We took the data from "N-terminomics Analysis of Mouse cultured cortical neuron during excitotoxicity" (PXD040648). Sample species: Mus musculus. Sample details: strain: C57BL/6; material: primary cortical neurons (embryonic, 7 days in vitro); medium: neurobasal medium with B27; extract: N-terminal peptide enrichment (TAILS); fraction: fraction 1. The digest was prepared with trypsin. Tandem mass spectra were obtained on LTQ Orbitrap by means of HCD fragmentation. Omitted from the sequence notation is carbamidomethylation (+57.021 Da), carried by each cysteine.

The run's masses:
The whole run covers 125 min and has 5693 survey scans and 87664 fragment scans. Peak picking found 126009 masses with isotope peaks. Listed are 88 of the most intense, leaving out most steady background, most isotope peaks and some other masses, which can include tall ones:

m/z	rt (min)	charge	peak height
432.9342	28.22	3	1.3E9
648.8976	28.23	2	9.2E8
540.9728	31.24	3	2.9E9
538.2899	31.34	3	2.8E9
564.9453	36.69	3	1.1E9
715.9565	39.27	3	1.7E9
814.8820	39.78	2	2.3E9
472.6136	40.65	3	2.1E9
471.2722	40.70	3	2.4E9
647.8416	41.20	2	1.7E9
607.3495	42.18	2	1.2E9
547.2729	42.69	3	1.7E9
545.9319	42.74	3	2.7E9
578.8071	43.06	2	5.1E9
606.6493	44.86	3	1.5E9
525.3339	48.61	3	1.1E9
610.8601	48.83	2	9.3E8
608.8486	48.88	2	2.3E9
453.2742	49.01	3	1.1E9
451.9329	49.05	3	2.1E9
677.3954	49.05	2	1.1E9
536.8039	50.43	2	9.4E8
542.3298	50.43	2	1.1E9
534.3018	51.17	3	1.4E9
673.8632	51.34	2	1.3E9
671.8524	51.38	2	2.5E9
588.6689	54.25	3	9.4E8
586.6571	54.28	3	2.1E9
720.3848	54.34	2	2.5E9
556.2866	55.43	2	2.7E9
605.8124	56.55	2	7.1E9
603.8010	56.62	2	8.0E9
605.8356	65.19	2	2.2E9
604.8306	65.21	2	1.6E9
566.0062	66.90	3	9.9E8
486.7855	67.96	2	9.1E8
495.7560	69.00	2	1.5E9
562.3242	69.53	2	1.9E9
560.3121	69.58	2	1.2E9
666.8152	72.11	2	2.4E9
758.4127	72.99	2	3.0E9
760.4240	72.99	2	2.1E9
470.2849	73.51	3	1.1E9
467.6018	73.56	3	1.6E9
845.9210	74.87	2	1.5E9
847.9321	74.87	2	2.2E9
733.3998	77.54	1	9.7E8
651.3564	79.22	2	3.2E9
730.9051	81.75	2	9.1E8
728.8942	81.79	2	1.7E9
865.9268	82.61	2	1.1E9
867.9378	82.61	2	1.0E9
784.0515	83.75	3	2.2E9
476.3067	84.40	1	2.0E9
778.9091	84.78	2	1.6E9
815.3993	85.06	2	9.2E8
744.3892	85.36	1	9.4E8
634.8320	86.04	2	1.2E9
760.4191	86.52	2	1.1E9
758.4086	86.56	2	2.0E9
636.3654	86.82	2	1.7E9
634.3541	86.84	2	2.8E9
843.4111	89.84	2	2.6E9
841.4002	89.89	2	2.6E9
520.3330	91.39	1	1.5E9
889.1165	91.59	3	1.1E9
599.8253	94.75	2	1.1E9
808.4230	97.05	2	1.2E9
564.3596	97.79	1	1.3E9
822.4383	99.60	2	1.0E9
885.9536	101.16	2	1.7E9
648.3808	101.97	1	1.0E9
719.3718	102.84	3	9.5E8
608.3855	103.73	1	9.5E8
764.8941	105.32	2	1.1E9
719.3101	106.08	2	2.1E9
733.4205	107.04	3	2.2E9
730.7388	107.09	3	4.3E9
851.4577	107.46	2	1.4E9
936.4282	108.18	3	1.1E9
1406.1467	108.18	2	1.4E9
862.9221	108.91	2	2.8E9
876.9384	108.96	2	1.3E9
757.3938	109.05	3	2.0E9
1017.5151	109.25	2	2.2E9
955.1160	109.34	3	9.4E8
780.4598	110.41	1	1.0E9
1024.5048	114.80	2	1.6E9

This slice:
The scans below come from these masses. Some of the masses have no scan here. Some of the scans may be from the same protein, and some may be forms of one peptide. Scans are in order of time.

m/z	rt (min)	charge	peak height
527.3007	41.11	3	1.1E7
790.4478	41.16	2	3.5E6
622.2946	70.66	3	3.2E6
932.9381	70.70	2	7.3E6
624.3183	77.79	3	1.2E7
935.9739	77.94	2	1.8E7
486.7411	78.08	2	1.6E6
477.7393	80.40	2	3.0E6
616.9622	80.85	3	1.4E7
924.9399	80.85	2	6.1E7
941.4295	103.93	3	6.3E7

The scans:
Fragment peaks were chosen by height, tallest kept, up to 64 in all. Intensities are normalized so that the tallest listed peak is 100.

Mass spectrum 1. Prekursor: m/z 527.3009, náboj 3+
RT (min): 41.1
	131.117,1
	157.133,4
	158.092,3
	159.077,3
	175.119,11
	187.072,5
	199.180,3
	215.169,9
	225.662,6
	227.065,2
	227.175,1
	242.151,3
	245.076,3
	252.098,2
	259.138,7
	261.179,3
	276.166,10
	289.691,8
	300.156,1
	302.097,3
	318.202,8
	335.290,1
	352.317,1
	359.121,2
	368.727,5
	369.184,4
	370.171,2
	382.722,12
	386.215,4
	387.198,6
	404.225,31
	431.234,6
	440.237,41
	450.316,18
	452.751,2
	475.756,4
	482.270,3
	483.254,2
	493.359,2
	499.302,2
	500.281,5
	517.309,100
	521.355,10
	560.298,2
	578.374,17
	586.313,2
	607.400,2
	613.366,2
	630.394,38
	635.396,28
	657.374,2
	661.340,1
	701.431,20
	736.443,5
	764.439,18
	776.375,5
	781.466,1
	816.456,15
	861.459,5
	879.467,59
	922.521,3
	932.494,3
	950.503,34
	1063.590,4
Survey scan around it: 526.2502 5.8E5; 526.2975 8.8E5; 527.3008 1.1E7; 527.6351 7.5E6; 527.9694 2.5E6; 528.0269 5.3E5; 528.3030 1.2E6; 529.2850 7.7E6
Annotation: 158.092 y1-NH3, 159.077 AD-CO internal, 175.119 y1, 187.072 AD internal, 199.180 IL-CO internal, 225.662 b4²⁺, 227.065 ED-H2O internal, 227.175 IL internal, 242.151 LQ internal, 245.076 ED internal, 259.138 y2-NH3, 261.179 b5²⁺, 276.166 y2, 289.691 b6²⁺, 300.156 DAI internal, 302.097 GED internal, 318.202 b7²⁺, 335.290 b3, 359.121 GGED internal, 382.722 b8²⁺, 386.215 y3-H2O, 387.198 y3-NH3, 404.225 y3, 431.234 b9-H2O²⁺, 440.237 b9²⁺, 450.316 b4, 475.756 b10²⁺, 493.359 a5, 499.302 y4-H2O, 500.281 y4-NH3, 517.309 y4, 521.355 b5, 578.374 b6, 607.400 a7, 613.366 y5-NH3, 630.394 y5, 635.396 b7, 701.431 y6, 736.443 a8, 764.439 b8, 816.456 y7, 861.459 b9-H2O, 879.467 b9, 932.494 b10-H2O, 950.503 b10, 1063.590 b11
Potential peptides: {"[Dimethyl:2H(4)]-AK[Dimethyl:2H(4)]ADAGGEDAILQTR": "high, 90%"}
From: Ubiquitin-like-conjugating enzyme ATG3 (Atg3, Q9CPX6)

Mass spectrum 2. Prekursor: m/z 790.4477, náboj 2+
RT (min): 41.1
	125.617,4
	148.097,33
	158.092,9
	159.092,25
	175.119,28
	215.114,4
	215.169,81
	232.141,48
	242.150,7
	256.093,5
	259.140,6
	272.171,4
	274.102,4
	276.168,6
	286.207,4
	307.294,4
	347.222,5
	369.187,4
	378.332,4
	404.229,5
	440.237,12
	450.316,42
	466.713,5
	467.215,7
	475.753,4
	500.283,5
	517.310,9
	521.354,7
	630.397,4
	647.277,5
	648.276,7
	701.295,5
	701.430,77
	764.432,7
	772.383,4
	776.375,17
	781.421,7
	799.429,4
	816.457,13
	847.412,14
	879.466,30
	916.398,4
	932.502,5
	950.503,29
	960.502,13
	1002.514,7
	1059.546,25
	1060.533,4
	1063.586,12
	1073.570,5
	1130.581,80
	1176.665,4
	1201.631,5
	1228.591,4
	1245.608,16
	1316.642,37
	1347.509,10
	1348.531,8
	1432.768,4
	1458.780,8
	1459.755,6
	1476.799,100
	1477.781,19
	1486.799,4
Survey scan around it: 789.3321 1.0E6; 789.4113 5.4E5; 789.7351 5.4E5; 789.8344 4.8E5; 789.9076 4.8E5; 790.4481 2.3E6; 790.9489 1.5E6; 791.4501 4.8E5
The same neutral mass as scan 1, at another charge and at about the same time. The peaks in common include scan 1's b11, y1, y2, y3, y4, y5, y6 and y7.
Annotation: 158.092 y1-NH3, 175.119 y1, 242.150 LQ internal, 259.140 y2-NH3, 276.168 y2, 307.294 a3, 347.222 K[Dimethyl:2H(4)]AD internal, 404.229 y3, 440.237 b9²⁺, 450.316 b4, 475.753 b10²⁺, 500.283 y4-NH3, 517.310 y4, 521.354 b5, 630.397 y5, 701.430 y6, 764.432 b8, 799.429 y7-NH3, 816.457 y7, 879.466 b9, 932.502 b10-H2O, 950.503 b10, 1002.514 y9, 1059.546 y10, 1063.586 b11, 1130.581 y11, 1176.665 b12, 1228.591 y12-NH3, 1245.608 y12, 1316.642 y13, 1458.780 y14-H2O, 1476.799 y14
Potential peptides: {"[Dimethyl:2H(4)]-AK[Dimethyl:2H(4)]ADAGGEDAILQTR": "high, 90%"}
From: Ubiquitin-like-conjugating enzyme ATG3 (Atg3, Q9CPX6)

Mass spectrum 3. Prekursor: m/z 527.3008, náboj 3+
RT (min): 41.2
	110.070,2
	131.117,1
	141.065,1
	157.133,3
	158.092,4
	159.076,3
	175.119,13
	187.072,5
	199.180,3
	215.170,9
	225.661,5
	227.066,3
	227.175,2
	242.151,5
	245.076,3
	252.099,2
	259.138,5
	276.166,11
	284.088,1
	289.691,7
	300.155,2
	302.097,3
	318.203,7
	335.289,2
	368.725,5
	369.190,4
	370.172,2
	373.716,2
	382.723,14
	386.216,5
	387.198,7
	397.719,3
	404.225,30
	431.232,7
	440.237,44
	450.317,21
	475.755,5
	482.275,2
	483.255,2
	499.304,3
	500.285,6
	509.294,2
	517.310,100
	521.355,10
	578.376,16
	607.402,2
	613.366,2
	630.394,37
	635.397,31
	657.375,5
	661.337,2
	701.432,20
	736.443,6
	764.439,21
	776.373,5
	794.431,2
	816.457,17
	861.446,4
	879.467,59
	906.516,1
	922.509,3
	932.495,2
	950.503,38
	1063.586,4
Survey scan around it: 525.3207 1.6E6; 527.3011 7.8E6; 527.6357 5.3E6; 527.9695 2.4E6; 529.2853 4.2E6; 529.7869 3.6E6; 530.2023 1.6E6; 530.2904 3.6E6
The same neutral mass as scan 2, at another charge and at about the same time. The peaks in common include scan 2's b11, y1, y2, y3, y4, y5, y6 and y7.
Annotation: 158.092 y1-NH3, 159.076 AD-CO internal, 175.119 y1, 187.072 AD internal, 199.180 IL-CO internal, 225.661 b4²⁺, 227.066 ED-H2O internal, 227.175 IL internal, 242.151 LQ internal, 245.076 ED internal, 259.138 y2-NH3, 276.166 y2, 284.088 GED-H2O internal, 289.691 b6²⁺, 300.155 DAI internal, 302.097 GED internal, 318.203 b7²⁺, 335.289 b3, 373.716 b8-H2O²⁺, 382.723 b8²⁺, 386.216 y3-H2O, 387.198 y3-NH3, 404.225 y3, 431.232 b9-H2O²⁺, 440.237 b9²⁺, 450.317 b4, 475.755 b10²⁺, 499.304 y4-H2O, 500.285 y4-NH3, 517.310 y4, 521.355 b5, 578.376 b6, 607.402 a7, 613.366 y5-NH3, 630.394 y5, 635.397 b7, 701.432 y6, 736.443 a8, 764.439 b8, 816.457 y7, 879.467 b9, 922.509 a10, 932.495 b10-H2O, 950.503 b10, 1063.586 b11
Potential peptides: {"[Dimethyl:2H(4)]-AK[Dimethyl:2H(4)]ADAGGEDAILQTR": "high, 90%"}
From: Ubiquitin-like-conjugating enzyme ATG3 (Atg3, Q9CPX6)

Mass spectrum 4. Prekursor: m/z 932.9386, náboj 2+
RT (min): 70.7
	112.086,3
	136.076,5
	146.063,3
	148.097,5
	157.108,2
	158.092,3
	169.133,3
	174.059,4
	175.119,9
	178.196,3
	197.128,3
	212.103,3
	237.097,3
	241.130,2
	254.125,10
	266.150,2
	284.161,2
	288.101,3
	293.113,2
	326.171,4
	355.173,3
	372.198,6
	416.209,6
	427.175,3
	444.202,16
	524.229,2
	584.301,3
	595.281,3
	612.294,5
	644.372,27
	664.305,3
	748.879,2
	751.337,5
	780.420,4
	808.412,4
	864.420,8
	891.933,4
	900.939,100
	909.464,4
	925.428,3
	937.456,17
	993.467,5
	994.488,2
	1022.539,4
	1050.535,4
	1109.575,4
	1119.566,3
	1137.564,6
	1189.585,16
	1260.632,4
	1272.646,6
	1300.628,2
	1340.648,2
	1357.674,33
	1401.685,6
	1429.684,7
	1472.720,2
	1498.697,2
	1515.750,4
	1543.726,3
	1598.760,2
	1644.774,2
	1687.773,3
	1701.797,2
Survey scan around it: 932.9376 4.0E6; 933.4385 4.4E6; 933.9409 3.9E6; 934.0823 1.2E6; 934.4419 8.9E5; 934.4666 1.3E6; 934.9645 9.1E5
Annotation: 112.086 R-NH3 immonium, 136.076 Y immonium, 146.063 a1, 157.108 y1-H2O, 158.092 y1-NH3, 174.059 b1, 175.119 y1, 266.150 PAP internal, 288.101 b2, 326.171 PVE internal, 372.198 y3-CH4SO, 416.209 a3, 427.175 b3-NH3, 444.202 b3, 524.229 b4-NH3, 584.301 a5, 612.294 b5, 664.305 y5-CH4SO, 751.337 y6-CH4SO, 780.420 a7, 808.412 b7, 864.420 y7-CH4SO, 900.939 prec-CH4SO²⁺, 909.464 a8, 937.456 b8, 993.467 y8-CH4SO, 1022.539 a9, 1050.535 b9, 1109.575 a10, 1119.566 b10-H2O, 1137.564 b10, 1189.585 y10-CH4SO, 1272.646 a11, 1300.628 b11, 1357.674 y12-CH4SO, 1401.685 a12, 1429.684 b12, 1543.726 b13
Potential peptides: {"[Acetyl]-MNRPAPVEISYENM[Oxidation]R": "very high, 99%"}
From: Protein tyrosine phosphatase type IVA 2 (Ptp4a2, O70274)

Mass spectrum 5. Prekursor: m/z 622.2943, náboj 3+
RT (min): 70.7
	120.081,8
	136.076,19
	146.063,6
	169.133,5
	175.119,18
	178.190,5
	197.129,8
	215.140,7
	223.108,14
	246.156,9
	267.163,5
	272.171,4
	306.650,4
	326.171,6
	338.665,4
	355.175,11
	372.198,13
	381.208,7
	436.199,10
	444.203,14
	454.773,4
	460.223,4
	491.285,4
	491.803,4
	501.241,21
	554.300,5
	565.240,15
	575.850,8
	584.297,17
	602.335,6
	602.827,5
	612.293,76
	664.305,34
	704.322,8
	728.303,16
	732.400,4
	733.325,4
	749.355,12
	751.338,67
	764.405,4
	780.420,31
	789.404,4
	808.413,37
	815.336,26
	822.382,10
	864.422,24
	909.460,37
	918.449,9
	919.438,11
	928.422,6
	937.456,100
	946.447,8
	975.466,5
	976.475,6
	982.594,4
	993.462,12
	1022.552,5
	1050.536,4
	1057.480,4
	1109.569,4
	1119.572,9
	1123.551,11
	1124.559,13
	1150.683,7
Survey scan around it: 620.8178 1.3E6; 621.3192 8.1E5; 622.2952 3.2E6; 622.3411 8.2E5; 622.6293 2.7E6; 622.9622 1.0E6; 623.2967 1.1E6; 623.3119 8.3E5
Same neutral mass as scan 4, in a different charge state and at about the same time. Shared peaks include that scan's b3, b5, b7, b8, b9 and y1.
Annotation: 136.076 Y immonium, 146.063 a1, 169.133 PV-CO internal, 175.119 y1, 197.129 PV internal, 306.650 b5²⁺, 326.171 PVE internal, 355.175 b6²⁺, 372.198 y3-CH4SO, 436.199 y3, 444.203 b3, 460.223 b8-H2O²⁺, 501.241 y4-CH4SO, 565.240 y4, 584.297 a5, 612.293 b5, 664.305 y5-CH4SO, 728.303 y5, 751.338 y6-CH4SO, 780.420 a7, 808.413 b7, 815.336 y6, 864.422 y7-CH4SO, 909.460 a8, 919.438 b8-H2O, 928.422 y7, 937.456 b8, 993.462 y8-CH4SO, 1022.552 a9, 1050.536 b9, 1119.572 b10-H2O
Potential peptides: {"[Acetyl]-MNRPAPVEISYENM[Oxidation]R": "very high, 99%"}
From: Protein tyrosine phosphatase type IVA 2 (Ptp4a2, O70274)

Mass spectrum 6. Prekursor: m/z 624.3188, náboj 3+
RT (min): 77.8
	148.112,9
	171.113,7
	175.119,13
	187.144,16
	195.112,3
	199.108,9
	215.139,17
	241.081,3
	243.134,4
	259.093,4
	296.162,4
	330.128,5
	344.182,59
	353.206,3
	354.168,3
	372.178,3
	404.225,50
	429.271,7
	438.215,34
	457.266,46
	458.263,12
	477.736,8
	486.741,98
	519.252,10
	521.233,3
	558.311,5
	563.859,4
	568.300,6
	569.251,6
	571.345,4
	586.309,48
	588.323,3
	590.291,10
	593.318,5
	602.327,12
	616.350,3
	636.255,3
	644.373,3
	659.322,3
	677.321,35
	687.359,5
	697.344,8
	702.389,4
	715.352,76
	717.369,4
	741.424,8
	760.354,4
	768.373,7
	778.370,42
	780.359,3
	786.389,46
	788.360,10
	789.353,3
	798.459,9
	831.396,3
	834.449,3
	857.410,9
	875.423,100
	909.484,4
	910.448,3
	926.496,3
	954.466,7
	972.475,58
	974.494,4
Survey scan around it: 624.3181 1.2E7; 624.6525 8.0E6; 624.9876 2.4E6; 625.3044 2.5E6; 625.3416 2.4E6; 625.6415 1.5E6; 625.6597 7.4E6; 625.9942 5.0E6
Annotation: 171.113 PT-CO internal, 175.119 y1, 187.144 a2, 195.112 PP internal, 199.108 PT internal, 215.139 b2, 241.081 EE-H2O internal, 243.134 EL internal, 259.093 EE internal, 296.162 PPT internal, 330.128 EEA internal, 344.182 b3, 354.168 ELE-H2O internal, 372.178 ELE internal, 404.225 y4, 429.271 a4, 438.215 y9²⁺, 457.266 b4, 477.736 y10-H2O²⁺, 486.741 y10²⁺, 519.252 y5, 558.311 a5, 568.300 b5-H2O, 586.309 b5, 590.291 y6, 677.321 y7, 687.359 a6, 697.344 b6-H2O, 715.352 b6, 760.354 y8-H2O, 768.373 b7-H2O, 778.370 y8, 786.389 b7, 857.410 y9-H2O, 875.423 y9, 954.466 y10-H2O, 972.475 y10
Potential peptides: {"[Dimethyl]-SVELEEALPPTSADGTAR": "high, 90%"}
From: H1.10 linker histone (H1f10, A0A991ENW0)

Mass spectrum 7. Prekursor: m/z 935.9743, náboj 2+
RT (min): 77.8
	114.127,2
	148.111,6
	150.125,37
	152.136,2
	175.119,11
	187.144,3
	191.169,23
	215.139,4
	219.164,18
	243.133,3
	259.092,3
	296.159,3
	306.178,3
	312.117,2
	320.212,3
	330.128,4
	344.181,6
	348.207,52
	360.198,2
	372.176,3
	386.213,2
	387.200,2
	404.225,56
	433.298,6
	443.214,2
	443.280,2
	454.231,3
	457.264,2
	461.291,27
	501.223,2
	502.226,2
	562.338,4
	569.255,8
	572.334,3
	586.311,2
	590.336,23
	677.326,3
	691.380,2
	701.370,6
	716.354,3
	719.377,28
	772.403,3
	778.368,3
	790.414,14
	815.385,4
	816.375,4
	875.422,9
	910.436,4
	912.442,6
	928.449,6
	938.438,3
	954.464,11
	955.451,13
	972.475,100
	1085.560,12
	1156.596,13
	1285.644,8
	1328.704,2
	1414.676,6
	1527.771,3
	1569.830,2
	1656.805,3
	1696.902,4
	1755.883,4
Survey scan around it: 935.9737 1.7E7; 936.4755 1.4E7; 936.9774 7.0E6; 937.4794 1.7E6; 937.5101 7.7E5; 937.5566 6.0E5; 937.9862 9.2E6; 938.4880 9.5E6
Same neutral mass as scan 6, at another charge and at about the same time. Recurring here: scan 6's b4, b5, y1, y4, y7, y8, y9 and y10.
Annotation: 175.119 y1, 187.144 a2, 215.139 b2, 243.133 EL internal, 259.092 EE internal, 296.159 PPT internal, 312.117 EEA-H2O internal, 330.128 EEA internal, 344.181 b3, 372.176 ELE internal, 386.213 y4-H2O, 387.200 y4-NH3, 404.225 y4, 443.214 LEEA internal, 454.231 PPTSA internal, 457.264 b4, 501.223 ELEE internal, 502.226 y5-NH3, 569.255 PPTSAD internal, 586.311 b5, 677.326 y7, 778.368 y8, 875.422 y9, 954.464 y10-H2O, 955.451 y10-NH3, 972.475 y10, 1085.560 y11, 1156.596 y12, 1285.644 y13, 1414.676 y14, 1527.771 y15, 1656.805 y16, 1755.883 y17
Potential peptides: {"[Dimethyl]-SVELEEALPPTSADGTAR": "high, 90%"}
From: H1.10 linker histone (H1f10, A0A991ENW0)

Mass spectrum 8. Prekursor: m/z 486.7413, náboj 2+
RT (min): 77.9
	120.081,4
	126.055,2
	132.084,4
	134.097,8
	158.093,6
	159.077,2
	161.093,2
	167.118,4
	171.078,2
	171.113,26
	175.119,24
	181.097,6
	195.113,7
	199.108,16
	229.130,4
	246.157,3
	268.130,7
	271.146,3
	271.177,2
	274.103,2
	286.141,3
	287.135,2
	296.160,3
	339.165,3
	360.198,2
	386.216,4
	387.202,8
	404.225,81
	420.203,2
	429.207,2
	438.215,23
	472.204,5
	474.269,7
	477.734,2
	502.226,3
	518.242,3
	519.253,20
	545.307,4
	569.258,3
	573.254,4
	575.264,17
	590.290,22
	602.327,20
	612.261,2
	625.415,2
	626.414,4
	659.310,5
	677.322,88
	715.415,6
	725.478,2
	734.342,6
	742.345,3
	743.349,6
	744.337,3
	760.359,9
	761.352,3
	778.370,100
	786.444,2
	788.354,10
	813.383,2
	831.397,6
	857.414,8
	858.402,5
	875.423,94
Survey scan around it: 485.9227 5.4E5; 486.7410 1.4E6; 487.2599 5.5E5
Relative to scan 7, this peptide measures about 898.47 Da lighter. Shared peaks include that scan's y1, y4, y7, y8 and y9.
Annotation: 158.093 y1-NH3, 159.077 SA internal, 167.118 a2, 171.113 PT-CO internal, 175.119 y1, 181.097 PT-H2O internal, 195.113 b2, 199.108 PT internal, 229.130 y2-NH3, 246.157 y2, 268.130 PTS-H2O internal, 274.103 SAD internal, 286.141 PTS internal, 287.135 y6-NH3²⁺, 296.160 b3, 339.165 y7²⁺, 386.216 y4-H2O, 387.202 y4-NH3, 404.225 y4, 429.207 y9-H2O²⁺, 438.215 y9²⁺, 472.204 PTSAD internal, 477.734 prec-H2O²⁺, 502.226 y5-NH3, 519.253 y5, 569.258 b6, 590.290 y6, 659.310 y7-H2O, 677.322 y7, 760.359 y8-H2O, 778.370 y8, 857.414 y9-H2O, 858.402 y9-NH3, 875.423 y9
Potential peptides: {"PPTSADGTAR": "very high, 99%"}
From: H1.10 linker histone (H1f10, A0A991ENW0)

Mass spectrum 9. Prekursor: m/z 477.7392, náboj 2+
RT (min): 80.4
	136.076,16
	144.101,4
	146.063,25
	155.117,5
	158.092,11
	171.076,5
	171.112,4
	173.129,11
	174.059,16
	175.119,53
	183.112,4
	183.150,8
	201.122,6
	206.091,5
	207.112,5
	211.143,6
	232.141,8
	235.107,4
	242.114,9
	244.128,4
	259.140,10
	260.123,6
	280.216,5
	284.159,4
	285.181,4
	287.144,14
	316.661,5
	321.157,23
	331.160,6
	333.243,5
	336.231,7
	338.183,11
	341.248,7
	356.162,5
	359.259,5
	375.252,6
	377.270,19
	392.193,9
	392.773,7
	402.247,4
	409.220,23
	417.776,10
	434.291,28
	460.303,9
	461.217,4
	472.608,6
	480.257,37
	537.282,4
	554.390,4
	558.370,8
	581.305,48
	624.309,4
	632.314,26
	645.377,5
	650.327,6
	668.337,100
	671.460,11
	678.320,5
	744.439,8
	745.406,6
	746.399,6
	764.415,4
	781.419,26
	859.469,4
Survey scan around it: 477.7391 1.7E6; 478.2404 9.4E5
Annotation: 136.076 Y immonium, 146.063 a1, 158.092 y1-NH3, 173.129 LS-CO internal, 174.059 b1, 175.119 y1, 183.112 LS-H2O internal, 201.122 LS internal, 207.112 AY-CO internal, 235.107 AY internal, 242.114 STA-H2O internal, 244.128 TAA internal, 260.123 STA internal, 287.144 b2, 321.157 y2-NH3, 331.160 STAA internal, 338.183 y2, 356.162 b3-H2O, 392.193 y3-NH3, 409.220 y3, 480.257 y4, 581.305 y5, 650.327 y6-H2O, 668.337 y6, 781.419 y7
Potential peptides: {"[Acetyl]-MLSTAAYR": "very high, 99%"}
From: Proteasome subunit beta type-1 (Psmb1, O09061)

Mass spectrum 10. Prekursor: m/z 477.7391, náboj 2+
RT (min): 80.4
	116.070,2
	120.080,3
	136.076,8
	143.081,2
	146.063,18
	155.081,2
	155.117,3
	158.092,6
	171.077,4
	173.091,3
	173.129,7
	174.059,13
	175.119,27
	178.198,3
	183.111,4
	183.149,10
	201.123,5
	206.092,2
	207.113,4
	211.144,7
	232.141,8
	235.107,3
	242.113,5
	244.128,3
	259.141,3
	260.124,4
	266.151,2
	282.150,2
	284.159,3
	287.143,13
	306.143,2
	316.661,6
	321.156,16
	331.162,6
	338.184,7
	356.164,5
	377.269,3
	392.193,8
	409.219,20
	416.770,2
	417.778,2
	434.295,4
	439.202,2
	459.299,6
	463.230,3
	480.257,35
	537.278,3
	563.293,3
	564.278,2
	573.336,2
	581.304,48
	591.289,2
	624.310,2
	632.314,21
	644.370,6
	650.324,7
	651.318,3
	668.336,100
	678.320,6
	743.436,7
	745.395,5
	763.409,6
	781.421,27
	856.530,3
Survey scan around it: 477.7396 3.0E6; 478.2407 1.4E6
Same precursor as scan 9 and at about the same time. Shared peaks include scan 9's b2, y1, y2, y3, y4, y5, y6 and y7.
Annotation: 136.076 Y immonium, 143.081 AA internal, 146.063 a1, 155.081 TA-H2O internal, 158.092 y1-NH3, 173.091 TA internal, 173.129 LS-CO internal, 174.059 b1, 175.119 y1, 183.111 LS-H2O internal, 201.123 LS internal, 207.113 AY-CO internal, 235.107 AY internal, 242.113 STA-H2O internal, 244.128 TAA internal, 260.124 STA internal, 282.150 y5-H2O²⁺, 287.143 b2, 306.143 AAY internal, 321.156 y2-NH3, 331.162 STAA internal, 338.184 y2, 356.164 b3-H2O, 392.193 y3-NH3, 409.219 y3, 463.230 y4-NH3, 480.257 y4, 563.293 y5-H2O, 564.278 y5-NH3, 581.304 y5, 650.324 y6-H2O, 668.336 y6, 763.409 y7-H2O, 781.421 y7
Potential peptides: {"[Acetyl]-MLSTAAYR": "very high, 99%"}
From: Proteasome subunit beta type-1 (Psmb1, O09061)

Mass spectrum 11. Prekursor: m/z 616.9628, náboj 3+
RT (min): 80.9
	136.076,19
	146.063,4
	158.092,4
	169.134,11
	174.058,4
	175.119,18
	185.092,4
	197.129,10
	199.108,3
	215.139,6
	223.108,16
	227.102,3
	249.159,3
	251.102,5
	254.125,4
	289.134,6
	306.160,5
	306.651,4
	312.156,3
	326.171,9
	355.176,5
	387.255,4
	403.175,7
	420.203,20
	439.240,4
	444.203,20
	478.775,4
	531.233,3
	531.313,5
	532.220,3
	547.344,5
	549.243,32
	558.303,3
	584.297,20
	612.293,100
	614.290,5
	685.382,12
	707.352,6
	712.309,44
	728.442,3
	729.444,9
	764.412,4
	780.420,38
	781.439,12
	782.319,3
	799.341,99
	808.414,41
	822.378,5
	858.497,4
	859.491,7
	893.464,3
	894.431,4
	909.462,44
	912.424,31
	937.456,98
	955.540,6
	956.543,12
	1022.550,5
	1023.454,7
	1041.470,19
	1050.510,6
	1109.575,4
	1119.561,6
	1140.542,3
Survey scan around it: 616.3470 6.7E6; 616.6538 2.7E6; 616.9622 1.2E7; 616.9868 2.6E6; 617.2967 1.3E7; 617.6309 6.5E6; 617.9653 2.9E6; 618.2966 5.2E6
Compared with scan 5, this peptide measures about 15.99 Da lighter. The peaks in common include that scan's b3, b5, b5²⁺, b6²⁺, b7, b8 and y1. Shifted by that mass: scan 5's y3 to 420.203, y4 to 549.243, y5 to 712.309, y6 to 799.341, y7 to 912.424.
Annotation: 136.076 Y immonium, 146.063 a1, 158.092 y1-NH3, 169.134 PV-CO internal, 174.058 b1, 175.119 y1, 197.129 PV internal, 223.108 SY-CO internal, 251.102 SY internal, 289.134 y2-NH3, 306.160 y2, 306.651 b5²⁺, 326.171 PVE internal, 355.176 b6²⁺, 403.175 y3-NH3, 420.203 y3, 439.240 NRPA internal, 444.203 b3, 531.233 y4-H2O, 532.220 y4-NH3, 549.243 y4, 584.297 a5, 612.293 b5, 712.309 y5, 780.420 a7, 782.319 y6-NH3, 799.341 y6, 808.414 b7, 909.462 a8, 912.424 y7, 937.456 b8, 1023.454 y8-H2O, 1041.470 y8, 1119.561 b10-H2O, 1140.542 y9
Potential peptides: {"[Acetyl]-MNRPAPVEISYENMR": "very high, 99%"}
From: Protein tyrosine phosphatase type IVA 2 (Ptp4a2, O70274)

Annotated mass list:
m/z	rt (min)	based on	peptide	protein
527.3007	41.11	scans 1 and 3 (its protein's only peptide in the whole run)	[Dimethyl:2H(4)]-AK[Dimethyl:2H(4)]ADAGGEDAILQTR	Atg3 (rests on one peptide)
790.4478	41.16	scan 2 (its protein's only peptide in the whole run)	[Dimethyl:2H(4)]-AK[Dimethyl:2H(4)]ADAGGEDAILQTR	Atg3 (rests on one peptide)
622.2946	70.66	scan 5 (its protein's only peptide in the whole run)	[Acetyl]-MNRPAPVEISYENM[Oxidation]R	Ptp4a2 (rests on one peptide)
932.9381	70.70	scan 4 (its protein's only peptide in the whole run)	[Acetyl]-MNRPAPVEISYENM[Oxidation]R	Ptp4a2 (rests on one peptide)
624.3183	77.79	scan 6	[Dimethyl]-SVELEEALPPTSADGTAR	H1f10
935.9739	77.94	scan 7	[Dimethyl]-SVELEEALPPTSADGTAR	H1f10
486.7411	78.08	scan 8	PPTSADGTAR	H1f10
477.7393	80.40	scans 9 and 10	[Acetyl]-MLSTAAYR	Psmb1
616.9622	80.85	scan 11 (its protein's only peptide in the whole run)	[Acetyl]-MNRPAPVEISYENMR	Ptp4a2 (rests on one peptide)
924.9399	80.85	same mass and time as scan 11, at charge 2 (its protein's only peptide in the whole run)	[Acetyl]-MNRPAPVEISYENMR	Ptp4a2 (rests on one peptide)
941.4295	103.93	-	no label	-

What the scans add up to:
- Scans 6, 7 and 8: 2 peptides of H1.10 linker histone (H1f10, A0A991ENW0). These scans cover residues 53-70 of its 239 residues.